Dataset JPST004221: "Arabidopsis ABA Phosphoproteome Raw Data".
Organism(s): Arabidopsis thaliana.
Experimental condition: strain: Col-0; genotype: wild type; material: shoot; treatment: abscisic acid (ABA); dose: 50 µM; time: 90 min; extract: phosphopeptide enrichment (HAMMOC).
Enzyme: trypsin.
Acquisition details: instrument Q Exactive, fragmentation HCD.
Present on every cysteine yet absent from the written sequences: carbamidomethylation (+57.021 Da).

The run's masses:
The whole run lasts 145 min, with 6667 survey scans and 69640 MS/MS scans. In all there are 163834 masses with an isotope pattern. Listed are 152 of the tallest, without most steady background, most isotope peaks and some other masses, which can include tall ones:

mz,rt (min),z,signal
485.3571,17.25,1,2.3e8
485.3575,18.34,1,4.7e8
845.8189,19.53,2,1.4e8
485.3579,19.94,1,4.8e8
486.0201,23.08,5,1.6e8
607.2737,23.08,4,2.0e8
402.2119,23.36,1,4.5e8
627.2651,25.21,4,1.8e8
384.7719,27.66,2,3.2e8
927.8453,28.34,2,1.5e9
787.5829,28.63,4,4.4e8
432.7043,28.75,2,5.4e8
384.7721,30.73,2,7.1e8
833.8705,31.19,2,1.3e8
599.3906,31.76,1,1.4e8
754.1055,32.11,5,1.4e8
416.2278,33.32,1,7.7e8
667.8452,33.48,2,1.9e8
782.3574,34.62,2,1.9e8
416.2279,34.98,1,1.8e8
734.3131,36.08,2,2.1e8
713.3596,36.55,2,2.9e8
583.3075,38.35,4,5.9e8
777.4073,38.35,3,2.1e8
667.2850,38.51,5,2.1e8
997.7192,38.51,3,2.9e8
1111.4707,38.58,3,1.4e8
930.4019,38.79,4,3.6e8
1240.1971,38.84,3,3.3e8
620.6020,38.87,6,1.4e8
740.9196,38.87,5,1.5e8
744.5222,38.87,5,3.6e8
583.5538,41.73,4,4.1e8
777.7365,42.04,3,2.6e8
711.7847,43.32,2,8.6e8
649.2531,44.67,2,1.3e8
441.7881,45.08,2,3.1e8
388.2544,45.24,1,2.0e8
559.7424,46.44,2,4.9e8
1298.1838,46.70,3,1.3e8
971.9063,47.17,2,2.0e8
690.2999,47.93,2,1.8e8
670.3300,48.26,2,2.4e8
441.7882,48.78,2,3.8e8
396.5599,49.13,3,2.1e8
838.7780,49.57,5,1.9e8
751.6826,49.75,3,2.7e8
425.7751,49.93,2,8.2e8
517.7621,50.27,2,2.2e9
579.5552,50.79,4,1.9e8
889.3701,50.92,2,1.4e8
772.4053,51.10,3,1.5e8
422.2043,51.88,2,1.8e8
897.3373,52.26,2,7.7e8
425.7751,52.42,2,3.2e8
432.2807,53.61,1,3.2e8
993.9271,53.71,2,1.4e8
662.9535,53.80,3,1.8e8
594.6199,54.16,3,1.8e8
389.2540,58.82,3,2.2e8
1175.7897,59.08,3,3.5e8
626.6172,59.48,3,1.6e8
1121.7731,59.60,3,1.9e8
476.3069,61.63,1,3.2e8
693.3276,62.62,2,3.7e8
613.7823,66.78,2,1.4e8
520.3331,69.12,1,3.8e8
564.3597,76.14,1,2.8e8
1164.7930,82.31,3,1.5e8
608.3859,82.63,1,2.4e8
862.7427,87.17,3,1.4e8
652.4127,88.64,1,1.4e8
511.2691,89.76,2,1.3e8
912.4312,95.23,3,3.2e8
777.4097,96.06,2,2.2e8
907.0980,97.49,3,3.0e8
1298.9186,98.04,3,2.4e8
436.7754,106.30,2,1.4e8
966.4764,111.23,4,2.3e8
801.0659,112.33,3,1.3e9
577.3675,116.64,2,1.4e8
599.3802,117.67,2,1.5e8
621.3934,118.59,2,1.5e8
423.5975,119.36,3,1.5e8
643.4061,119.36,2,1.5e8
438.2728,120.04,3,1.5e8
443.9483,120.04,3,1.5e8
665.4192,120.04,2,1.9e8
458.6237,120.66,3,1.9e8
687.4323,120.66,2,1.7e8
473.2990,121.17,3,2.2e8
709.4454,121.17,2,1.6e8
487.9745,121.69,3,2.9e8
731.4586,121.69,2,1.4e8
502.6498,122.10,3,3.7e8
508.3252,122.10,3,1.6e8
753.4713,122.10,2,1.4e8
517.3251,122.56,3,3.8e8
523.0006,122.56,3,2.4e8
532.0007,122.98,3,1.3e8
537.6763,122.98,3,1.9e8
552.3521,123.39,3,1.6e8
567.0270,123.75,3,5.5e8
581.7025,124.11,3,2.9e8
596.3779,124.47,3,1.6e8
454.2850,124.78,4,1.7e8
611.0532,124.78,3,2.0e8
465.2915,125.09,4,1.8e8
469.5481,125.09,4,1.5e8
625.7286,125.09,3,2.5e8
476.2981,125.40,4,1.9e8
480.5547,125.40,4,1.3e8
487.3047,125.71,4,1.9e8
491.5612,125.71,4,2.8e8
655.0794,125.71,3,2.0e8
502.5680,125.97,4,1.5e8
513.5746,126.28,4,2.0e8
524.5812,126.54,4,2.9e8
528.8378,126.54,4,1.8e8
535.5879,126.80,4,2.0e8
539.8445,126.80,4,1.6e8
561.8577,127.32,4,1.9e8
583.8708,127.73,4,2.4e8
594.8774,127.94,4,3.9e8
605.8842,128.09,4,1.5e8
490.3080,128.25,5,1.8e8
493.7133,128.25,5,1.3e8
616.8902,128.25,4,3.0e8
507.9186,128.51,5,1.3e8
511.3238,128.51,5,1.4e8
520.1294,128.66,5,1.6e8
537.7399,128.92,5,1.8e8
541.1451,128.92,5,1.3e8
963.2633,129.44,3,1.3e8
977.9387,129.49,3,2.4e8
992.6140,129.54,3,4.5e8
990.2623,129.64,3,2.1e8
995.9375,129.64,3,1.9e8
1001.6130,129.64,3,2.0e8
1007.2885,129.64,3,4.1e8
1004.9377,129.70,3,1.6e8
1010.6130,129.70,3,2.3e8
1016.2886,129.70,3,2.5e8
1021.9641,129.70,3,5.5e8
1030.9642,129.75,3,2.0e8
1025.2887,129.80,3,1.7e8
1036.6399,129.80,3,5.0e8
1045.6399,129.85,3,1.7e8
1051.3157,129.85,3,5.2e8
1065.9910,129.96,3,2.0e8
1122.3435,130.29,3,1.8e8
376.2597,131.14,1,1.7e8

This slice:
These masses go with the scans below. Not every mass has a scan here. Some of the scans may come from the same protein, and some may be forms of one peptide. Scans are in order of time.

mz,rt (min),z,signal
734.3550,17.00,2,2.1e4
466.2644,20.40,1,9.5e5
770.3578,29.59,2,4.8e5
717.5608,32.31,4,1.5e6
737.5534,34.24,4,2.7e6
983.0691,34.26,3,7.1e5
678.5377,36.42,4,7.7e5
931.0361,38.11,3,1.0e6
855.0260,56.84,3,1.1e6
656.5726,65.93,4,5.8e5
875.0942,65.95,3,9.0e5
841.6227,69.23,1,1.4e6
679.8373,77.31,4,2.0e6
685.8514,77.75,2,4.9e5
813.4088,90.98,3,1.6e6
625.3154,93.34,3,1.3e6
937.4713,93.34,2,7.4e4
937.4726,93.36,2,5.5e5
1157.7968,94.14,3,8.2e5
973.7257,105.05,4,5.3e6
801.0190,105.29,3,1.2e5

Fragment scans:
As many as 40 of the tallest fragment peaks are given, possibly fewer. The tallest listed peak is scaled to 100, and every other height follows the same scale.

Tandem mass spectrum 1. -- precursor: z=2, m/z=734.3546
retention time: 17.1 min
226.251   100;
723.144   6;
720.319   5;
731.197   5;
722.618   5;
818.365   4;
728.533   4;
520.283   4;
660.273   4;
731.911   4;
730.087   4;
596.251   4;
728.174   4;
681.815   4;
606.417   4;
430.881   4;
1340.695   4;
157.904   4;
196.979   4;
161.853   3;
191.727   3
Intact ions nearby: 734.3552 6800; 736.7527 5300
Sequence: no confident match

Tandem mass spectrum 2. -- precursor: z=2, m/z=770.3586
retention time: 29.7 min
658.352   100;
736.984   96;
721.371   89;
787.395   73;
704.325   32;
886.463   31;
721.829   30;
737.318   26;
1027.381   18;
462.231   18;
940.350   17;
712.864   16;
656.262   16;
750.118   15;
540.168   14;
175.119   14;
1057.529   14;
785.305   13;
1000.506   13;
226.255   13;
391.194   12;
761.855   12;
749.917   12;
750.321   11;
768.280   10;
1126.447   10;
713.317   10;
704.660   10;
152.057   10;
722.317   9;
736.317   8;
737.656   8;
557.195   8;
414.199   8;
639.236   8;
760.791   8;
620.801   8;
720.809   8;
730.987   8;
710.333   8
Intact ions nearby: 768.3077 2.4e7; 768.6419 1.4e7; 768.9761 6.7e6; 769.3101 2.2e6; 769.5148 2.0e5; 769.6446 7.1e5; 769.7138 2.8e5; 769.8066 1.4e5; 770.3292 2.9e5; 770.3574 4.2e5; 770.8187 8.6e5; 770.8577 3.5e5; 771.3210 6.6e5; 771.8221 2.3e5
Sequence: KNSFNSLHS[Phospho]VGNR
Probability: 30%
Alternatives: KNSFNS[Phospho]LHSVGNR [20%]; KNS[Phospho]FNSLHSVGNR [10%]; M[Oxidation]AEANERSKEMAR at M+1 [5%]; other [35%]
Source protein: Xyloglucan galactosyltransferase XLT2 (XLT2, F4K6F1), if the peptide is right
Annotation for the leading candidate:
658.352   100 "unassigned";
736.984   96 "unassigned";
721.371   89 "p-H3PO4²⁺";
787.395   73 "unassigned";
704.325   32 "unassigned";
886.463   31 "unassigned";
721.829   30 "unassigned";
737.318   26 "unassigned";
1027.381   18 "unassigned";
462.231   18 "unassigned";
940.350   17 "unassigned";
712.864   16 "unassigned";
656.262   16 "unassigned";
750.118   15 "unassigned";
540.168   14 "unassigned";
175.119   14 "y1";
1057.529   14 "unassigned";
785.305   13 "unassigned";
1000.506   13 "unassigned";
226.255   13 "unassigned";
391.194   12 "unassigned";
761.855   12 "p-NH3²⁺";
749.917   12 "unassigned";
750.321   11 "unassigned";
768.280   10 "unassigned";
1126.447   10 "unassigned";
713.317   10 "unassigned";
704.660   10 "unassigned";
152.057   10 "unassigned";
722.317   9 "unassigned";
736.317   8 "unassigned";
737.656   8 "unassigned";
557.195   8 "unassigned";
414.199   8 "unassigned";
639.236   8 "unassigned";
760.791   8 "unassigned";
620.801   8 "unassigned";
720.809   8 "unassigned";
730.987   8 "unassigned";
710.333   8 "unassigned"

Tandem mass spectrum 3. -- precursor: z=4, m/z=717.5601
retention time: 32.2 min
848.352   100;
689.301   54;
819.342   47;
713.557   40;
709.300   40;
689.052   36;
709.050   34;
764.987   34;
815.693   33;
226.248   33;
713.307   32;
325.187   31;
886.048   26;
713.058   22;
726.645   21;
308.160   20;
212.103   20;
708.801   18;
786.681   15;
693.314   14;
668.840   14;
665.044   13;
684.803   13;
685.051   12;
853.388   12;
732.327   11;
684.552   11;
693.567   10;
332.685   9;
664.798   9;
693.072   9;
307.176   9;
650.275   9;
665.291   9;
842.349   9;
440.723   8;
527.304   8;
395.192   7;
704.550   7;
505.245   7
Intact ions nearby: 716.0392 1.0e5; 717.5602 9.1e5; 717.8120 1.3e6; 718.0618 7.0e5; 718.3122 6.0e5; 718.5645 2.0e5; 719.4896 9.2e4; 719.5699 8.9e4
Sequence: NPLSYDTQGRDSS[Phospho]VEEESEHSHKR
Probability: 30%
Alternatives: NPLSYDTQGRDS[Phospho]SVEEESEHSHKR [30%]; NPLSYDT[Phospho]QGRDSSVEEESEHSHKR [15%]; NPLS[Phospho]YDTQGRDSSVEEESEHSHKR [10%]; other [15%]
The peaks do not settle the modification site.
Source protein: Transcription factor BIM2 (BIM2, Q9CAA4)
Annotation for the leading candidate:
848.352   100 "y21³⁺";
689.301   54 "y23⁴⁺ isotope";
819.342   47 "y20³⁺";
713.557   40 "p-NH3⁴⁺ isotope";
709.300   40 "unassigned";
689.052   36 "y23⁴⁺";
709.050   34 "unassigned";
764.987   34 "y19³⁺";
815.693   33 "unassigned";
226.248   33 "unassigned";
713.307   32 "p-NH3⁴⁺";
325.187   31 "b3";
886.048   26 "y22³⁺";
713.058   22 "p-H2O⁴⁺";
726.645   21 "y18³⁺";
308.160   20 "b3-NH3";
212.103   20 "b2";
708.801   18 "unassigned";
786.681   15 "unassigned";
693.314   14 "unassigned";
668.840   14 "unassigned";
665.044   13 "unassigned";
684.803   13 "unassigned";
685.051   12 "unassigned";
853.388   12 "unassigned";
732.327   11 "unassigned";
684.552   11 "unassigned";
693.567   10 "unassigned";
332.685   9 "y5²⁺";
664.798   9 "unassigned";
693.072   9 "p-H3PO4⁴⁺";
307.176   9 "b3-H2O";
650.275   9 "y16³⁺";
665.291   9 "unassigned";
842.349   9 "unassigned";
440.723   8 "y7²⁺";
527.304   8 "y4";
395.192   7 "b4-NH3";
704.550   7 "unassigned";
505.245   7 "y8²⁺"

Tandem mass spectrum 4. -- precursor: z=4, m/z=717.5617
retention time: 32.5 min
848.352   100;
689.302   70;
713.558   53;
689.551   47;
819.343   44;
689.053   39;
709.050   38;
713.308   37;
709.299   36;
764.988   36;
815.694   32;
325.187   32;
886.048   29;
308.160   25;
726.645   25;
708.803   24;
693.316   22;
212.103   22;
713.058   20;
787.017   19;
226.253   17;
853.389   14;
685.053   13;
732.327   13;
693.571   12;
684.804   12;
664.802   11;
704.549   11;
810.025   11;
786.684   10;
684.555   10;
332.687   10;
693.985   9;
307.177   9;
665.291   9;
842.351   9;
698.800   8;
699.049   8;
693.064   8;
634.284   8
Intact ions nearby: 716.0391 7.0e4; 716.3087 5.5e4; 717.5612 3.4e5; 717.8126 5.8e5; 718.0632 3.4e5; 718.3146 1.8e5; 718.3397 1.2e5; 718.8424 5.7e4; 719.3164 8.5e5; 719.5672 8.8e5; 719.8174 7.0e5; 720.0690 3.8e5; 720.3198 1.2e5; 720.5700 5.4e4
Sequence: NPLS[Phospho]YDTQGRDSSVEEESEHSHKR
Probability: 15%
Alternatives: NPLSYDTQGRDS[Phospho]SVEEESEHSHKR [15%]; NPLSYDTQGRDSS[Phospho]VEEESEHSHKR [15%]; NPLSYDT[Phospho]QGRDSSVEEESEHSHKR [5%]; other [50%]
The peaks do not settle the modification site.
Source protein: Transcription factor BIM2 (BIM2, Q9CAA4), if the peptide is right
Annotation for the leading candidate:
848.352   100 "y21³⁺";
689.302   70 "y23⁴⁺ isotope";
713.558   53 "p-NH3⁴⁺ isotope";
689.551   47 "y23⁴⁺ 2nd isotope";
819.343   44 "unassigned";
689.053   39 "y23⁴⁺";
709.050   38 "unassigned";
713.308   37 "p-NH3⁴⁺";
709.299   36 "unassigned";
764.988   36 "unassigned";
815.694   32 "unassigned";
325.187   32 "b3";
886.048   29 "y22³⁺";
308.160   25 "b3-NH3";
726.645   25 "unassigned";
708.803   24 "unassigned";
693.316   22 "p-H3PO4⁴⁺ isotope";
212.103   22 "b2";
713.058   20 "p-H2O⁴⁺";
787.017   19 "unassigned";
226.253   17 "unassigned";
853.389   14 "unassigned";
685.053   13 "unassigned";
732.327   13 "unassigned";
693.571   12 "p-H3PO4⁴⁺ 2nd isotope";
684.804   12 "unassigned";
664.802   11 "unassigned";
704.549   11 "unassigned";
810.025   11 "unassigned";
786.684   10 "unassigned";
684.555   10 "unassigned";
332.687   10 "y5²⁺";
693.985   9 "unassigned";
307.177   9 "b3-H2O";
665.291   9 "unassigned";
842.351   9 "unassigned";
698.800   8 "unassigned";
699.049   8 "unassigned";
693.064   8 "p-H3PO4⁴⁺";
634.284   8 "y10²⁺"

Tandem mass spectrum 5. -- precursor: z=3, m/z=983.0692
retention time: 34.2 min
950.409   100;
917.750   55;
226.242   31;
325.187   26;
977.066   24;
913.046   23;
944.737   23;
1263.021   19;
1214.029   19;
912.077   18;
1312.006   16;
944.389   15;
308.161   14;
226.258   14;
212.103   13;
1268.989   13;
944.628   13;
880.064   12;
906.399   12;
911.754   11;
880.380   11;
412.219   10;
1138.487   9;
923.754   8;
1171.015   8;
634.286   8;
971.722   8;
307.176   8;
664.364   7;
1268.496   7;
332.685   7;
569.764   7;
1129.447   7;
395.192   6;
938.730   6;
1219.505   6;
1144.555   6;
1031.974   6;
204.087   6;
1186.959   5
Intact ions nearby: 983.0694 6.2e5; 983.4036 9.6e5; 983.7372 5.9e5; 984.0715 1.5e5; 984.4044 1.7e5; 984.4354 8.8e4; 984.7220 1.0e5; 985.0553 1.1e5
Sequence: NPLSYDTQGRDS[Phospho]S[Phospho]VEEESEHSHKR
Probability: 45%
Alternatives: NPLSYDT[Phospho]QGRDS[Phospho]SVEEESEHSHKR [20%]; NPLSYDT[Phospho]QGRDSS[Phospho]VEEESEHSHKR [20%]; other [15%]
The peaks do not settle the modification site.
Source protein: Transcription factor BIM2 (BIM2, Q9CAA4)
Annotation for the leading candidate:
950.409   100 "p-H3PO4³⁺";
917.750   55 "unassigned";
226.242   31 "unassigned";
325.187   26 "b3";
977.066   24 "p-H2O³⁺";
913.046   23 "unassigned";
944.737   23 "unassigned";
1263.021   19 "y21-H3PO4²⁺";
1214.029   19 "unassigned";
912.077   18 "unassigned";
1312.006   16 "y21²⁺";
944.389   15 "unassigned";
308.161   14 "b3-NH3";
226.258   14 "unassigned";
212.103   13 "b2";
1268.989   13 "y20²⁺ isotope";
944.628   13 "unassigned";
880.064   12 "unassigned";
906.399   12 "unassigned";
911.754   11 "unassigned";
880.380   11 "unassigned";
412.219   10 "b4";
1138.487   9 "unassigned";
923.754   8 "unassigned";
1171.015   8 "unassigned";
634.286   8 "y10²⁺";
971.722   8 "unassigned";
307.176   8 "b3-H2O";
664.364   7 "y5";
1268.496   7 "y20²⁺";
332.685   7 "y5²⁺";
569.764   7 "y9²⁺";
1129.447   7 "y18²⁺";
395.192   6 "b4-NH3";
938.730   6 "unassigned";
1219.505   6 "y20-H3PO4²⁺";
1144.555   6 "unassigned";
1031.974   6 "unassigned";
204.087   6 "unassigned";
1186.959   5 "y19²⁺"

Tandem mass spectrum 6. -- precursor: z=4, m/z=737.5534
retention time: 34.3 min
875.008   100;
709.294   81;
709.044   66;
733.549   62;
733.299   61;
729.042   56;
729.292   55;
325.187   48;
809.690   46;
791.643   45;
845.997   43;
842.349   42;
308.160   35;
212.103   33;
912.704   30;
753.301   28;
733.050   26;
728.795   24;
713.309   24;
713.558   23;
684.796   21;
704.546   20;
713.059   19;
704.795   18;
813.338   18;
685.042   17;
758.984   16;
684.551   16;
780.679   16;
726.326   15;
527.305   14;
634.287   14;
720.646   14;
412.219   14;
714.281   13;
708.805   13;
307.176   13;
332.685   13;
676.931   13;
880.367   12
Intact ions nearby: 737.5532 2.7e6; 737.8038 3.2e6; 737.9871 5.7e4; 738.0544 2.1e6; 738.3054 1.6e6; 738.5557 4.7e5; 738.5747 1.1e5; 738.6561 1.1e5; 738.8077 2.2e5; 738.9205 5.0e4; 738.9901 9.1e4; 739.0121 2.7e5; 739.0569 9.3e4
Sequence: NPLSYDTQGRDS[Phospho]S[Phospho]VEEESEHSHKR
Probability: 30%
Alternatives: NPLSYDT[Phospho]QGRDS[Phospho]SVEEESEHSHKR [15%]; NPLSYDT[Phospho]QGRDSS[Phospho]VEEESEHSHKR [15%]; other [40%]
The peaks do not settle the modification site.
Source protein: Transcription factor BIM2 (BIM2, Q9CAA4), if the peptide is right
Annotation for the leading candidate:
875.008   100 "y21³⁺";
709.294   81 "y23⁴⁺ isotope";
709.044   66 "y23⁴⁺";
733.549   62 "p-NH3⁴⁺ isotope";
733.299   61 "p-NH3⁴⁺";
729.042   56 "unassigned";
729.292   55 "unassigned";
325.187   48 "b3";
809.690   46 "unassigned";
791.643   45 "y19³⁺";
845.997   43 "y20³⁺";
842.349   42 "unassigned";
308.160   35 "b3-NH3";
212.103   33 "b2";
912.704   30 "y22³⁺";
753.301   28 "y18³⁺";
733.050   26 "p-H2O⁴⁺";
728.795   24 "unassigned";
713.309   24 "p-H3PO4⁴⁺ isotope";
713.558   23 "p-H3PO4⁴⁺ 2nd isotope";
684.796   21 "unassigned";
704.546   20 "unassigned";
713.059   19 "p-H3PO4⁴⁺";
704.795   18 "unassigned";
813.338   18 "unassigned";
685.042   17 "unassigned";
758.984   16 "unassigned";
684.551   16 "unassigned";
780.679   16 "unassigned";
726.326   15 "unassigned";
527.305   14 "y4";
634.287   14 "y10²⁺";
720.646   14 "unassigned";
412.219   14 "b4";
714.281   13 "unassigned";
708.805   13 "unassigned";
307.176   13 "b3-H2O";
332.685   13 "y5²⁺";
676.931   13 "y16³⁺";
880.367   12 "unassigned"

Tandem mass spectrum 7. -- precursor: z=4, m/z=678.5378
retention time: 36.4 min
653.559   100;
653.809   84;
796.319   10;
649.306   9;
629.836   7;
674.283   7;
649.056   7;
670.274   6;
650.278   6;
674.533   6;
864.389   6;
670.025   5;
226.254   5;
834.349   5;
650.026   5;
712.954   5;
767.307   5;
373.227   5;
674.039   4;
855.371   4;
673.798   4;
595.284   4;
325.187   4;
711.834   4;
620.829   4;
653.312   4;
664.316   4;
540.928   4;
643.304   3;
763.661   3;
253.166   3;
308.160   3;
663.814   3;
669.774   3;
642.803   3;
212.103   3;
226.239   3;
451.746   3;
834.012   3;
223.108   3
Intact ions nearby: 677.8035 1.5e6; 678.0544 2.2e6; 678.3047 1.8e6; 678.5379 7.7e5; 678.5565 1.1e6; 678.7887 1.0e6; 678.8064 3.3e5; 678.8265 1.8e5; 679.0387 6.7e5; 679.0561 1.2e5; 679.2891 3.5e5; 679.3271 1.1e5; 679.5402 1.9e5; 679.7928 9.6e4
Sequence: NPLSYDTQGRDSSVEEESEHS[Phospho]HK
Probability: 20%
Alternatives: NPLSYDTQGRDSSVEEES[Phospho]EHSHK [15%]; NPLSYDTQGRDSS[Phospho]VEEESEHSHK [5%]; NPLSYDTQGRDS[Phospho]SVEEESEHSHK [5%]; other [55%]
The peaks do not settle the modification site.
Source protein: Transcription factor BIM2 (BIM2, Q9CAA4), if the peptide is right
Annotation for the leading candidate:
653.559   100 "unassigned";
653.809   84 "unassigned";
796.319   10 "y20³⁺";
649.306   9 "unassigned";
629.836   7 "unassigned";
674.283   7 "p-NH3⁴⁺";
649.056   7 "unassigned";
670.274   6 "unassigned";
650.278   6 "y22⁴⁺ isotope";
674.533   6 "p-NH3⁴⁺ isotope";
864.389   6 "unassigned";
670.025   5 "unassigned";
226.254   5 "unassigned";
834.349   5 "y21³⁺ isotope";
650.026   5 "y22⁴⁺";
712.954   5 "y18³⁺";
767.307   5 "y19³⁺";
373.227   5 "unassigned";
674.039   4 "p-H2O⁴⁺";
855.371   4 "unassigned";
673.798   4 "unassigned";
595.284   4 "unassigned";
325.187   4 "b3";
711.834   4 "unassigned";
620.829   4 "unassigned";
653.312   4 "unassigned";
664.316   4 "unassigned";
540.928   4 "unassigned";
643.304   3 "unassigned";
763.661   3 "unassigned";
253.166   3 "unassigned";
308.160   3 "b3-NH3";
663.814   3 "unassigned";
669.774   3 "unassigned";
642.803   3 "unassigned";
212.103   3 "b2";
226.239   3 "unassigned";
451.746   3 "unassigned";
834.012   3 "y21³⁺";
223.108   3 "unassigned"

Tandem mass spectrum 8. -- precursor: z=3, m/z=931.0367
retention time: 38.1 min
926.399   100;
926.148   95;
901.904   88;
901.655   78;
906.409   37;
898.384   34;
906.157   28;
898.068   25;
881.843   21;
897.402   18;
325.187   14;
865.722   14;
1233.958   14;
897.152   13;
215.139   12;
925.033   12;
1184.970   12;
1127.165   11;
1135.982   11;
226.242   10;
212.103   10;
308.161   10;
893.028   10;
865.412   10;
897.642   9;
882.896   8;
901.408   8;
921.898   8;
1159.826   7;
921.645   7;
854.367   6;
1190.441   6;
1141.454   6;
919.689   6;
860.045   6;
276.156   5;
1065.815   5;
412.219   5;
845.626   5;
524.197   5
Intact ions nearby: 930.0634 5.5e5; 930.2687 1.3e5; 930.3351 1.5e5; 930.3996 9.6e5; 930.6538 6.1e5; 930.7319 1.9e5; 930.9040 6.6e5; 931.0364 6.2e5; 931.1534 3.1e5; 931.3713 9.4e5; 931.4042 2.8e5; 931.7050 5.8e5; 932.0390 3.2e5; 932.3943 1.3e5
Sequence: NPLSYDTQGRDSSVEEES[Phospho]EHS[Phospho]HK
Probability: 15%
Alternatives: NPLSYDTQGRDSS[Phospho]VEEESEHS[Phospho]HK [10%]; NPLSYDTQGRDS[Phospho]SVEEESEHS[Phospho]HK [10%]; NPLSYDT[Phospho]QGRDSSVEEESEHS[Phospho]HK [5%]; other [60%]
The peaks do not settle the modification site.
Source protein: Transcription factor BIM2 (BIM2, Q9CAA4), if the peptide is right
Annotation for the leading candidate:
926.399   100 "unassigned";
926.148   95 "unassigned";
901.904   88 "unassigned";
901.655   78 "unassigned";
906.409   37 "unassigned";
898.384   34 "unassigned";
906.157   28 "unassigned";
898.068   25 "unassigned";
881.843   21 "unassigned";
897.402   18 "unassigned";
325.187   14 "b3";
865.722   14 "unassigned";
1233.958   14 "y20²⁺";
897.152   13 "unassigned";
215.139   12 "unassigned";
925.033   12 "p-H2O³⁺";
1184.970   12 "y20-H3PO4²⁺";
1127.165   11 "unassigned";
1135.982   11 "unassigned";
226.242   10 "unassigned";
212.103   10 "b2";
308.161   10 "b3-NH3";
893.028   10 "unassigned";
865.412   10 "unassigned";
897.642   9 "unassigned";
882.896   8 "unassigned";
901.408   8 "b8-H2O";
921.898   8 "unassigned";
1159.826   7 "unassigned";
921.645   7 "unassigned";
854.367   6 "unassigned";
1190.441   6 "y19²⁺";
1141.454   6 "y19-H3PO4²⁺";
919.689   6 "unassigned";
860.045   6 "unassigned";
276.156   5 "unassigned";
1065.815   5 "unassigned";
412.219   5 "b4";
845.626   5 "unassigned";
524.197   5 "unassigned"

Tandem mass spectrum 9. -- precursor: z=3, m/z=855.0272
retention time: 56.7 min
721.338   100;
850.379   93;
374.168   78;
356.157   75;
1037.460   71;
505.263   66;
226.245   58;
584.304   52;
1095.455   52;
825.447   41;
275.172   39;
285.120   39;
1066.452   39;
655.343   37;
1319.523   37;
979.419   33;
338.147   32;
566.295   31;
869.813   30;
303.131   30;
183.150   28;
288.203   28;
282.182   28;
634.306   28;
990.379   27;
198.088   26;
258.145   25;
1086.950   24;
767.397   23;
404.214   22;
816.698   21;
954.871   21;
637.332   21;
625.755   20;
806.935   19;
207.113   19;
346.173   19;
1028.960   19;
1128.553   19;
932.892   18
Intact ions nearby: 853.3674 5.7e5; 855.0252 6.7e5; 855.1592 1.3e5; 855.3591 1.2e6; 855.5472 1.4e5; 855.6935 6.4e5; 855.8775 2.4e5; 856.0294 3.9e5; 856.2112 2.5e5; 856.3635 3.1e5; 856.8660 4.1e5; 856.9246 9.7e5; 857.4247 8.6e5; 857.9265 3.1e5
Sequence: ASGSAPIAGLSDTSS[Phospho]DSEESETEQK
Probability: 75%
Alternatives: ASGSAPIAGLSDTS[Phospho]SDSEESETEQK [20%]
The peaks do not settle the modification site.
Source protein: Pleckstrin homology (PH) domain-containing protein (DL4605C, F4JNE2)
Annotation for the leading candidate:
721.338   100 "y6";
850.379   93 "y7";
374.168   78 "b5";
356.157   75 "b5-H2O";
1037.460   71 "unassigned";
505.263   66 "y4";
226.245   58 "unassigned";
584.304   52 "b7";
1095.455   52 "y20²⁺";
825.447   41 "b10";
275.172   39 "y2";
285.120   39 "b4-H2O";
1066.452   39 "y9";
655.343   37 "b8";
1319.523   37 "unassigned";
979.419   33 "y8";
338.147   32 "unassigned";
566.295   31 "b7-H2O";
869.813   30 "y15²⁺";
303.131   30 "b4";
183.150   28 "unassigned";
288.203   28 "unassigned";
282.182   28 "API internal";
634.306   28 "y5";
990.379   27 "y18²⁺";
198.088   26 "b3-H2O";
258.145   25 "y2-NH3";
1086.950   24 "y20-NH3²⁺";
767.397   23 "unassigned";
404.214   22 "y3";
816.698   21 "unassigned";
954.871   21 "y17²⁺";
637.332   21 "b8-H2O";
625.755   20 "y11-H3PO4²⁺";
806.935   19 "unassigned";
207.113   19 "unassigned";
346.173   19 "a5";
1028.960   19 "unassigned";
1128.553   19 "b13";
932.892   18 "unassigned"

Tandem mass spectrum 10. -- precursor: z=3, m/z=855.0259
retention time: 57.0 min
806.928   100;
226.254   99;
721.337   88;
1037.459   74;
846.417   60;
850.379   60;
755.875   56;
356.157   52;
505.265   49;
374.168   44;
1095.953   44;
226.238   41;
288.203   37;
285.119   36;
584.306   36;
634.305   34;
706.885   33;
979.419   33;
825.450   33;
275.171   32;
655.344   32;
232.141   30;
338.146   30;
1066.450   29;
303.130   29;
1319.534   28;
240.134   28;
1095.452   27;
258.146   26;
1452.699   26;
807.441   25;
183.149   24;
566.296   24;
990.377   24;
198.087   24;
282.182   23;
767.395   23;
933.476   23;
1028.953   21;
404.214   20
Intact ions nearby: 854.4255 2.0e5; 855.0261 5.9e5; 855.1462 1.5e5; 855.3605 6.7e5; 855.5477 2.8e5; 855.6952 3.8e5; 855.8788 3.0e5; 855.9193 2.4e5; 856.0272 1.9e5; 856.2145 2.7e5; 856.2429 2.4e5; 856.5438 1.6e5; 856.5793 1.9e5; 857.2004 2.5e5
Sequence: ASGSAPIAGLSDTSS[Phospho]DSEESETEQK
Probability: 45%
Alternatives: ASGSAPIAGLSDTS[Phospho]SDSEESETEQK [35%]; ASGSAPIAGLSDT[Phospho]SSDSEESETEQK [15%]; ASGSAPIAGLS[Phospho]DTSSDSEESETEQK [5%]
The peaks do not settle the modification site.
Source protein: Pleckstrin homology (PH) domain-containing protein (DL4605C, F4JNE2)
Annotation for the leading candidate:
806.928   100 "unassigned";
226.254   99 "unassigned";
721.337   88 "y6";
1037.459   74 "unassigned";
846.417   60 "unassigned";
850.379   60 "y7";
755.875   56 "unassigned";
356.157   52 "b5-H2O";
505.265   49 "y4";
374.168   44 "b5";
1095.953   44 "y20²⁺ isotope";
226.238   41 "unassigned";
288.203   37 "unassigned";
285.119   36 "b4-H2O";
584.306   36 "b7";
634.305   34 "y5";
706.885   33 "unassigned";
979.419   33 "y8";
825.450   33 "b10";
275.171   32 "y2";
655.344   32 "b8";
232.141   30 "unassigned";
338.146   30 "unassigned";
1066.450   29 "y9";
303.130   29 "b4";
1319.534   28 "unassigned";
240.134   28 "unassigned";
1095.452   27 "y20²⁺";
258.146   26 "y2-NH3";
1452.699   26 "unassigned";
807.441   25 "b10-H2O";
183.149   24 "unassigned";
566.296   24 "b7-H2O";
990.377   24 "y18²⁺";
198.087   24 "b3-H2O";
282.182   23 "API internal";
767.395   23 "unassigned";
933.476   23 "unassigned";
1028.953   21 "unassigned";
404.214   20 "y3"

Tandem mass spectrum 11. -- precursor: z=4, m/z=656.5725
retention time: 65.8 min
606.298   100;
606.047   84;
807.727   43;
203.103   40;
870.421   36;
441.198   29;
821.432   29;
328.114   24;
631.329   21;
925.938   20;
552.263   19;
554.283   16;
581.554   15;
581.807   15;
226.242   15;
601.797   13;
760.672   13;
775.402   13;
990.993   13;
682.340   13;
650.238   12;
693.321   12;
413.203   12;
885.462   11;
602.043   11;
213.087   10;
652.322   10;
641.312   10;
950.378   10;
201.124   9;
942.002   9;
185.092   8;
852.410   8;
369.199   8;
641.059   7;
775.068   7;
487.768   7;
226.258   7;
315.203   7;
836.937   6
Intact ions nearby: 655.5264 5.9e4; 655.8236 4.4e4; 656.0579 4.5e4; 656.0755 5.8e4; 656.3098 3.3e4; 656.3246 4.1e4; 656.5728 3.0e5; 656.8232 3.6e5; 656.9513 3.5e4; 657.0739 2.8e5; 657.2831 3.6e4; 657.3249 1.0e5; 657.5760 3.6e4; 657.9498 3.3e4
Sequence: TTPDDIIQPTRPQPLNSVNS[Phospho]GHR
Probability: 90%
Source protein: Pleckstrin homology (PH) domain-containing protein (DL4605C, F4JNE2)
Annotation:
606.298   100 "y21⁴⁺ isotope";
606.047   84 "y21⁴⁺";
807.727   43 "y21³⁺";
203.103   40 "b2";
870.421   36 "y15²⁺";
441.198   29 "PDDI internal";
821.432   29 "y15-H3PO4²⁺";
328.114   24 "PDD internal";
631.329   21 "unassigned";
925.938   20 "y16-NH3²⁺";
552.263   19 "y5-H3PO4";
554.283   16 "PDDII internal";
581.554   15 "unassigned";
581.807   15 "unassigned";
226.242   15 "unassigned";
601.797   13 "unassigned";
760.672   13 "unassigned";
775.402   13 "unassigned";
990.993   13 "y17²⁺";
682.340   13 "PDDIIQ internal";
650.238   12 "y5";
693.321   12 "y12²⁺";
413.203   12 "unassigned";
885.462   11 "b16-H2O²⁺";
602.043   11 "unassigned";
213.087   10 "unassigned";
652.322   10 "unassigned";
641.312   10 "unassigned";
950.378   10 "y8";
201.124   9 "unassigned";
942.002   9 "y17-H3PO4²⁺";
185.092   8 "b2-H2O";
852.410   8 "y8-H3PO4";
369.199   8 "y3";
641.059   7 "unassigned";
775.068   7 "unassigned";
487.768   7 "unassigned";
226.258   7 "unassigned";
315.203   7 "unassigned";
836.937   6 "unassigned"

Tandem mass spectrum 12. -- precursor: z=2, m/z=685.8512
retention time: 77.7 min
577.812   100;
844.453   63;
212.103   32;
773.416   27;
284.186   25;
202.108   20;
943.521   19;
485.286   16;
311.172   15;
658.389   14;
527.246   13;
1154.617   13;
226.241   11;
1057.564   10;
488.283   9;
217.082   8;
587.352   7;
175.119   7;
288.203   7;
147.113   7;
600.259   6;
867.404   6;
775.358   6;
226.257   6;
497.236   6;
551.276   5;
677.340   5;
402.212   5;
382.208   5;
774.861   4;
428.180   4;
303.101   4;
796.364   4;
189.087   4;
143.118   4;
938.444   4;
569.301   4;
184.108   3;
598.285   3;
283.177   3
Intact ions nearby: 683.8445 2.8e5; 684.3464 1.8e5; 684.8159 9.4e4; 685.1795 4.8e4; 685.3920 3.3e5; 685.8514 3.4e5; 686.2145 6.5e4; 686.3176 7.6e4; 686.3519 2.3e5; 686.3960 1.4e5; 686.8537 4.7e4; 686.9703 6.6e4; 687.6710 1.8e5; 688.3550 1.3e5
Sequence: TDPNVADAVAELR
Probability: 99%
Source protein: Photosystem II repair protein PSB27-H1, chloroplastic (PSB27-1, Q9LR64)
Annotation:
577.812   100 "y11²⁺";
844.453   63 "y8";
212.103   32 "PN internal";
773.416   27 "y7";
284.186   25 "unassigned";
202.108   20 "unassigned";
943.521   19 "y9";
485.286   16 "unassigned";
311.172   15 "PNV internal";
658.389   14 "y6";
527.246   13 "b5";
1154.617   13 "y11";
226.241   11 "unassigned";
1057.564   10 "y10";
488.283   9 "y4";
217.082   8 "b2";
587.352   7 "y5";
175.119   7 "y1";
288.203   7 "y2";
147.113   7 "unassigned";
600.259   6 "unassigned";
867.404   6 "unassigned";
775.358   6 "unassigned";
226.257   6 "unassigned";
497.236   6 "PNVAD internal";
551.276   5 "unassigned";
677.340   5 "p-NH3²⁺";
402.212   5 "unassigned";
382.208   5 "PNVA internal";
774.861   4 "unassigned";
428.180   4 "b4";
303.101   4 "unassigned";
796.364   4 "unassigned";
189.087   4 "a2";
143.118   4 "unassigned";
938.444   4 "unassigned";
569.301   4 "y11-NH3²⁺";
184.108   3 "PN-CO internal";
598.285   3 "b6";
283.177   3 "unassigned"

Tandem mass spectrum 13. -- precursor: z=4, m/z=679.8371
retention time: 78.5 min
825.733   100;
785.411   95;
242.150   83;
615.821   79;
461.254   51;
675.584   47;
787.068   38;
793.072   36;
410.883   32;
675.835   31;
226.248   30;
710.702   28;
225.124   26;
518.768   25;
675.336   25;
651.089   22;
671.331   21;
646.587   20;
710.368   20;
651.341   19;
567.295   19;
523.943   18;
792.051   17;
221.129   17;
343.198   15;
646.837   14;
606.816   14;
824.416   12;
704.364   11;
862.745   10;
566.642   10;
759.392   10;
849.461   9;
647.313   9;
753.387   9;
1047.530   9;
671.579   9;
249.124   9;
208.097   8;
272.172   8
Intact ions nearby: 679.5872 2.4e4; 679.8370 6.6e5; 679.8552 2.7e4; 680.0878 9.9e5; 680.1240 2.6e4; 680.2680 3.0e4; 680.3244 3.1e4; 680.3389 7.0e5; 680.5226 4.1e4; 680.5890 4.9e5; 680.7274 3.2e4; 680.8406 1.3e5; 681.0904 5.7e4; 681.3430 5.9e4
Sequence: no reliable match

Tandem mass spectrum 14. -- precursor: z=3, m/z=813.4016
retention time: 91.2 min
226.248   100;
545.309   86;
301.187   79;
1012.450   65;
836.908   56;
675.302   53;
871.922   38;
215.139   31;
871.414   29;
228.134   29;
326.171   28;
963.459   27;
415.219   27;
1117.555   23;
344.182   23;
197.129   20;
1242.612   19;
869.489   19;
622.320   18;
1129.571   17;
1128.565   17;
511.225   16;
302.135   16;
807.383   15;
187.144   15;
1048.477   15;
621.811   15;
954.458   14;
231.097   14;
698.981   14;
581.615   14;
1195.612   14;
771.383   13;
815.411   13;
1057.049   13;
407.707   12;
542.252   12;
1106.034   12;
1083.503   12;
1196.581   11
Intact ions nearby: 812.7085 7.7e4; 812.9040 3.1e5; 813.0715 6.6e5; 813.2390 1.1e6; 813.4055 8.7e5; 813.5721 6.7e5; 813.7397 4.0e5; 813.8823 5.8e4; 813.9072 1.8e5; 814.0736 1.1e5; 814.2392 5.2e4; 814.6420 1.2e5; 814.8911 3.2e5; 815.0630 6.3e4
Sequence: VQS[Phospho]LGNHPVAINN[Deamidated]GSGPGIPFPGK
Probability: 90%
Source protein: Transcription factor BIM2 (BIM2, Q9CAA4)
Annotation:
226.248   100 "unassigned";
545.309   86 "y5";
301.187   79 "y3";
1012.450   65 "unassigned";
836.908   56 "unassigned";
675.302   53 "unassigned";
871.922   38 "unassigned";
215.139   31 "unassigned";
871.414   29 "unassigned";
228.134   29 "b2";
326.171   28 "unassigned";
963.459   27 "unassigned";
415.219   27 "unassigned";
1117.555   23 "unassigned";
344.182   23 "unassigned";
197.129   20 "unassigned";
1242.612   19 "y13";
869.489   19 "y9";
622.320   18 "unassigned";
1129.571   17 "y12 isotope";
1128.565   17 "y12";
511.225   16 "unassigned";
302.135   16 "unassigned";
807.383   15 "unassigned";
187.144   15 "unassigned";
1048.477   15 "unassigned";
621.811   15 "y13²⁺";
954.458   14 "unassigned";
231.097   14 "unassigned";
698.981   14 "unassigned";
581.615   14 "unassigned";
1195.612   14 "unassigned";
771.383   13 "unassigned";
815.411   13 "b8-H3PO4";
1057.049   13 "y22-H3PO4²⁺";
407.707   12 "unassigned";
542.252   12 "b10²⁺";
1106.034   12 "y22²⁺";
1083.503   12 "b10";
1196.581   11 "b11"

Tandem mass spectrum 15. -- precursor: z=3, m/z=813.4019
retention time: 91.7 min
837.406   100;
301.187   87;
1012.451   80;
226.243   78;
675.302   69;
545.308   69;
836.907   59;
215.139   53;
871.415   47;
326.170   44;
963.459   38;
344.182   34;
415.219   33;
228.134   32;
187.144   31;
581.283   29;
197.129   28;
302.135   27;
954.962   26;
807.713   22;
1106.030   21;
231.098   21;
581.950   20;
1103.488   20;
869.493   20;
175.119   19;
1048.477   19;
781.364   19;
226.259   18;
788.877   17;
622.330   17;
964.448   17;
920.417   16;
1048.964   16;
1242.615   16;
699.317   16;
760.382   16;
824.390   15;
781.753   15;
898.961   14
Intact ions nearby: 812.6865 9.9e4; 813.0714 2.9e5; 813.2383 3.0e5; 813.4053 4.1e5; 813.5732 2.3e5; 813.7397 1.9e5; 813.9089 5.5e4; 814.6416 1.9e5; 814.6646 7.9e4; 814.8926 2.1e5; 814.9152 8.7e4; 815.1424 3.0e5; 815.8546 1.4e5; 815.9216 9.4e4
Sequence: VQS[Phospho]LGNHPVAINN[Deamidated]GSGPGIPFPGK
Probability: 45%
Alternatives: VQS[Phospho]LGNHPVAIN[Deamidated]NGSGPGIPFPGK [20%]; other [35%]
Source protein: Transcription factor BIM2 (BIM2, Q9CAA4), if the peptide is right
Annotation for the leading candidate:
837.406   100 "unassigned";
301.187   87 "y3";
1012.451   80 "b9";
226.243   78 "unassigned";
675.302   69 "unassigned";
545.308   69 "y5";
836.907   59 "unassigned";
215.139   53 "unassigned";
871.415   47 "unassigned";
326.170   44 "unassigned";
963.459   38 "unassigned";
344.182   34 "unassigned";
415.219   33 "unassigned";
228.134   32 "b2";
187.144   31 "unassigned";
581.283   29 "unassigned";
197.129   28 "unassigned";
302.135   27 "unassigned";
954.962   26 "unassigned";
807.713   22 "p-NH3³⁺";
1106.030   21 "y22²⁺";
231.098   21 "unassigned";
581.950   20 "unassigned";
1103.488   20 "unassigned";
869.493   20 "y9";
175.119   19 "unassigned";
1048.477   19 "unassigned";
781.364   19 "unassigned";
226.259   18 "unassigned";
788.877   17 "unassigned";
622.330   17 "unassigned";
964.448   17 "unassigned";
920.417   16 "unassigned";
1048.964   16 "unassigned";
1242.615   16 "y13";
699.317   16 "unassigned";
760.382   16 "unassigned";
824.390   15 "unassigned";
781.753   15 "unassigned";
898.961   14 "unassigned"

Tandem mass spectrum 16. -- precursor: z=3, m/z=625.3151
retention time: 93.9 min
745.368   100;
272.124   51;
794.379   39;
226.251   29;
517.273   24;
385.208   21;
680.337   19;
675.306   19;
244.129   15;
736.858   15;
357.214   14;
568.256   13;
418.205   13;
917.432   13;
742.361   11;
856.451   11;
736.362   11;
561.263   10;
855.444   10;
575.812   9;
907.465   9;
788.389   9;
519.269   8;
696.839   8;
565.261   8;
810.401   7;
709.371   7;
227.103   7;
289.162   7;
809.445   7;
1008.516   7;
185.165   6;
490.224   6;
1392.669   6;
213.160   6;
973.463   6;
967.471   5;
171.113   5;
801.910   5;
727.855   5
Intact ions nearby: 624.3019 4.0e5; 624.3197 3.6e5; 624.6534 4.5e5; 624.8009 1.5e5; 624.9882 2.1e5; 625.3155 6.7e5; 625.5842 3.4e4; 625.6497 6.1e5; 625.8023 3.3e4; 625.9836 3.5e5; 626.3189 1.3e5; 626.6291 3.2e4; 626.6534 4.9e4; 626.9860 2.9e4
Sequence: N[Deamidated]GVIPPDATTLNYVENR
Probability: 95%
Source protein: 3-isopropylmalate dehydratase large subunit, chloroplastic (IIL1, Q94AR8)
Annotation:
745.368   100 "y13²⁺";
272.124   51 "b3";
794.379   39 "y6";
226.251   29 "unassigned";
517.273   24 "y4";
385.208   21 "b4";
680.337   19 "y5";
675.306   19 "unassigned";
244.129   15 "a3";
736.858   15 "y13-NH3²⁺";
357.214   14 "a4";
568.256   13 "unassigned";
418.205   13 "y3";
917.432   13 "unassigned";
742.361   11 "unassigned";
856.451   11 "unassigned";
736.362   11 "y13-H2O²⁺";
561.263   10 "unassigned";
855.444   10 "unassigned";
575.812   9 "unassigned";
907.465   9 "y7";
788.389   9 "unassigned";
519.269   8 "unassigned";
696.839   8 "y12²⁺";
565.261   8 "unassigned";
810.401   7 "unassigned";
709.371   7 "unassigned";
227.103   7 "unassigned";
289.162   7 "y2";
809.445   7 "unassigned";
1008.516   7 "y8";
185.165   6 "VI-CO internal";
490.224   6 "unassigned";
1392.669   6 "y12";
213.160   6 "VI internal";
973.463   6 "unassigned";
967.471   5 "b10";
171.113   5 "unassigned";
801.910   5 "y14²⁺";
727.855   5 "unassigned"

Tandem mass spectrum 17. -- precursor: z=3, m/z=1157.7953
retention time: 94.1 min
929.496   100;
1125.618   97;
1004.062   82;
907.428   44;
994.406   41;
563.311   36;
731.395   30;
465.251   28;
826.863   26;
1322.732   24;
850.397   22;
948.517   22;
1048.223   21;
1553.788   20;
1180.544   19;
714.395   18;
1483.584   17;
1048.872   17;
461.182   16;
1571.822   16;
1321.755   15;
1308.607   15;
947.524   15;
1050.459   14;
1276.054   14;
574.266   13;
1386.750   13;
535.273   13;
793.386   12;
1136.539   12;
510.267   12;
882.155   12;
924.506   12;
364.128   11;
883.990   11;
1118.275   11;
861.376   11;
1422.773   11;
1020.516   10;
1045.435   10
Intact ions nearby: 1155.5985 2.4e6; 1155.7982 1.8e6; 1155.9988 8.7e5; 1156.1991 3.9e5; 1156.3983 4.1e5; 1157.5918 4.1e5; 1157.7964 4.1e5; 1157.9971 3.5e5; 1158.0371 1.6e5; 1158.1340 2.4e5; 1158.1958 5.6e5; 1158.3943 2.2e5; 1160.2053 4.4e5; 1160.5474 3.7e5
Sequence: TCAQIFEEAGCDTPAS[Phospho]PSCGACLGGPADTYAR at M+1
Probability: 85%
Alternatives: other [15%]
Source protein: 3-isopropylmalate dehydratase large subunit, chloroplastic (IIL1, Q94AR8)
Annotation:
929.496   100 "unassigned";
1125.618   97 "unassigned";
1004.062   82 "unassigned";
907.428   44 "y9";
994.406   41 "y19²⁺";
563.311   36 "unassigned";
731.395   30 "unassigned";
465.251   28 "unassigned";
826.863   26 "y16²⁺";
1322.732   24 "unassigned";
850.397   22 "unassigned";
948.517   22 "unassigned";
1048.223   21 "unassigned";
1553.788   20 "unassigned";
1180.544   19 "y11";
714.395   18 "unassigned";
1483.584   17 "b13";
1048.872   17 "unassigned";
461.182   16 "b4";
1571.822   16 "unassigned";
1321.755   15 "unassigned";
1308.607   15 "y13";
947.524   15 "unassigned";
1050.459   14 "b9";
1276.054   14 "unassigned";
574.266   13 "b5";
1386.750   13 "unassigned";
535.273   13 "unassigned";
793.386   12 "y7";
1136.539   12 "unassigned";
510.267   12 "y4";
882.155   12 "unassigned";
924.506   12 "unassigned";
364.128   11 "unassigned";
883.990   11 "unassigned";
1118.275   11 "unassigned";
861.376   11 "y17-H3PO4²⁺";
1422.773   11 "unassigned";
1020.516   10 "y10";
1045.435   10 "unassigned"

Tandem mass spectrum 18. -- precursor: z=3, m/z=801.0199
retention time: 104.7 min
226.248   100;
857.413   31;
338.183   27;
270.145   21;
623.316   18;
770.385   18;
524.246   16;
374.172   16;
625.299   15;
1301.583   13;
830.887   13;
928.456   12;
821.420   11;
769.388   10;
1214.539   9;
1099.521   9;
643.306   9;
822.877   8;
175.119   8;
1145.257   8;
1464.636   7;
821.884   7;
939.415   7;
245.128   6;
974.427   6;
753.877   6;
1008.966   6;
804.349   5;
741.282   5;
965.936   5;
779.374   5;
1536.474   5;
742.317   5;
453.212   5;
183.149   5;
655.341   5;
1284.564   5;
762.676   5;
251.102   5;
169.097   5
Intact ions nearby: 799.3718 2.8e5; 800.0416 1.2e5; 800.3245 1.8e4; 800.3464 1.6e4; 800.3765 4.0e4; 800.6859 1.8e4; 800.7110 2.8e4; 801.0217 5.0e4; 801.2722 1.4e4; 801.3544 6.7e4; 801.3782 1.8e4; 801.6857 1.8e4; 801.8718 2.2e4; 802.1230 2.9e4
Sequence: TS[Phospho]VPFEPVYSDGNASFVADYR
Probability: 75%
Alternatives: T[Phospho]SVPFEPVYSDGNASFVADYR [20%]
The peaks do not settle the modification site.
Source protein: 3-isopropylmalate dehydratase large subunit, chloroplastic (IIL1, Q94AR8)
Annotation for the leading candidate:
226.248   100 "unassigned";
857.413   31 "y7";
338.183   27 "y2";
270.145   21 "b3-H3PO4";
623.316   18 "y5";
770.385   18 "y6";
524.246   16 "y4";
374.172   16 "PFE internal";
625.299   15 "unassigned";
1301.583   13 "y12";
830.887   13 "y15²⁺";
928.456   12 "y8";
821.420   11 "unassigned";
769.388   10 "unassigned";
1214.539   9 "y11";
1099.521   9 "y10";
643.306   9 "b6-H3PO4";
822.877   8 "unassigned";
175.119   8 "y1";
1145.257   8 "unassigned";
1464.636   7 "y13";
821.884   7 "y15-H2O²⁺";
939.415   7 "unassigned";
245.128   6 "PF internal";
974.427   6 "unassigned";
753.877   6 "unassigned";
1008.966   6 "y18-NH3²⁺";
804.349   5 "unassigned";
741.282   5 "b6";
965.936   5 "unassigned";
779.374   5 "unassigned";
1536.474   5 "unassigned";
742.317   5 "unassigned";
453.212   5 "y3";
183.149   5 "unassigned";
655.341   5 "unassigned";
1284.564   5 "y12-NH3";
762.676   5 "unassigned";
251.102   5 "YS internal";
169.097   5 "unassigned"

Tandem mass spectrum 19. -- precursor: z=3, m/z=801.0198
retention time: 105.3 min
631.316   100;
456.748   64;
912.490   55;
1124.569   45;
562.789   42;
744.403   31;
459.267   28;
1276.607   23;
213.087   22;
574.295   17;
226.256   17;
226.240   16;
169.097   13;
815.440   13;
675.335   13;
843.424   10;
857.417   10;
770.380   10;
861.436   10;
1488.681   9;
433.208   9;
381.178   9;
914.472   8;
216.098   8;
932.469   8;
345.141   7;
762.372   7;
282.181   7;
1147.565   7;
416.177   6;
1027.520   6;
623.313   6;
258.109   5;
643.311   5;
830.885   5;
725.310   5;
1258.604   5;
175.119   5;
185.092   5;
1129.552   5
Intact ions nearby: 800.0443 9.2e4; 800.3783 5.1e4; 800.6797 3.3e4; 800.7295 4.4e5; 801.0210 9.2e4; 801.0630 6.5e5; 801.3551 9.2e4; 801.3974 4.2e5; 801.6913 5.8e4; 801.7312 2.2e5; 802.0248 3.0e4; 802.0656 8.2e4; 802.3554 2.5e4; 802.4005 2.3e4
Sequence: T[Phospho]SVPFEPVYSDGNASFVADYR
Probability: 45%
Alternatives: TS[Phospho]VPFEPVYSDGNASFVADYR [35%]; other [20%]
The peaks do not settle the modification site.
Source protein: 3-isopropylmalate dehydratase large subunit, chloroplastic (IIL1, Q94AR8), if the peptide is right
Annotation for the leading candidate:
631.316   100 "unassigned";
456.748   64 "unassigned";
912.490   55 "unassigned";
1124.569   45 "unassigned";
562.789   42 "unassigned";
744.403   31 "unassigned";
459.267   28 "unassigned";
1276.607   23 "unassigned";
213.087   22 "unassigned";
574.295   17 "unassigned";
226.256   17 "unassigned";
226.240   16 "unassigned";
169.097   13 "unassigned";
815.440   13 "unassigned";
675.335   13 "unassigned";
843.424   10 "unassigned";
857.417   10 "y7";
770.380   10 "y6";
861.436   10 "unassigned";
1488.681   9 "unassigned";
433.208   9 "unassigned";
381.178   9 "unassigned";
914.472   8 "unassigned";
216.098   8 "unassigned";
932.469   8 "unassigned";
345.141   7 "unassigned";
762.372   7 "unassigned";
282.181   7 "unassigned";
1147.565   7 "unassigned";
416.177   6 "unassigned";
1027.520   6 "unassigned";
623.313   6 "y5";
258.109   5 "unassigned";
643.311   5 "b6-H3PO4";
830.885   5 "y15²⁺";
725.310   5 "unassigned";
1258.604   5 "unassigned";
175.119   5 "y1";
185.092   5 "unassigned";
1129.552   5 "unassigned"

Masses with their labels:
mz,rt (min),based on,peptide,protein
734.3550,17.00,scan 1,unassigned,-
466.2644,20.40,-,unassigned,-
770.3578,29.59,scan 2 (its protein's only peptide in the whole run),KNSFNSLHS[Phospho]VGNR (only a guess),"XLT2, if the peptide is right (rests on one peptide)"
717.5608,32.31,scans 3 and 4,NPLSYDTQGRDSS[Phospho]VEEESEHSHKR (site uncertain),BIM2
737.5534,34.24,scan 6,NPLSYDTQGRDS[Phospho]S[Phospho]VEEESEHSHKR (only a guess),"BIM2, if the peptide is right"
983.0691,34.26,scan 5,NPLSYDTQGRDS[Phospho]S[Phospho]VEEESEHSHKR (site uncertain),BIM2
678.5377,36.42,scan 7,NPLSYDTQGRDSSVEEESEHS[Phospho]HK (only a guess),"BIM2, if the peptide is right"
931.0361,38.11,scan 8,NPLSYDTQGRDSSVEEES[Phospho]EHS[Phospho]HK (only a guess),"BIM2, if the peptide is right"
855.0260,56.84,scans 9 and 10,ASGSAPIAGLSDTSS[Phospho]DSEESETEQK (site uncertain),Pleckstrin homology (PH) domain-containing protein (F4JNE2)
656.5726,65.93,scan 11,TTPDDIIQPTRPQPLNSVNS[Phospho]GHR,Pleckstrin homology (PH) domain-containing protein (F4JNE2)
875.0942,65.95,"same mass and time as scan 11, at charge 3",TTPDDIIQPTRPQPLNSVNS[Phospho]GHR,Pleckstrin homology (PH) domain-containing protein (F4JNE2)
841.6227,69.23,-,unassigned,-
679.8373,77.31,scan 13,unassigned,-
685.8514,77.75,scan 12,TDPNVADAVAELR,PSB27-1
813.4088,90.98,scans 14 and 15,VQS[Phospho]LGNHPVAINN[Deamidated]GSGPGIPFPGK,BIM2
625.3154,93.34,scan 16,N[Deamidated]GVIPPDATTLNYVENR,IIL1
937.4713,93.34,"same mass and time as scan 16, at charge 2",N[Deamidated]GVIPPDATTLNYVENR,IIL1
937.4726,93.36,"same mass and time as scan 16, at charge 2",N[Deamidated]GVIPPDATTLNYVENR,IIL1
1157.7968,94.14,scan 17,TCAQIFEEAGCDTPAS[Phospho]PSCGACLGGPADTYAR at M+1,IIL1
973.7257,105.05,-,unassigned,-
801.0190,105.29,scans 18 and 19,TS[Phospho]VPFEPVYSDGNASFVADYR (site uncertain),IIL1

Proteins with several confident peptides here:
- Scans 3, 5 and 14: 2 peptides of Transcription factor BIM2 (BIM2, Q9CAA4). These scans cover residues 126-149 and 284-307 of its 311 residues. Scans 4, 6, 7, 8 and 15 may belong here too.
- Scans 9, 10 and 11: 2 peptides of Pleckstrin homology (PH) domain-containing protein (DL4605C, F4JNE2). These scans cover residues 911-935 and 2193-2215 of its 4219 residues.
- Scans 16, 17 and 18: 3 peptides of 3-isopropylmalate dehydratase large subunit, chloroplastic (IIL1, Q94AR8). These scans cover residues 301-338 and 427-458 of its 509 residues. Scan 19 may belong here too.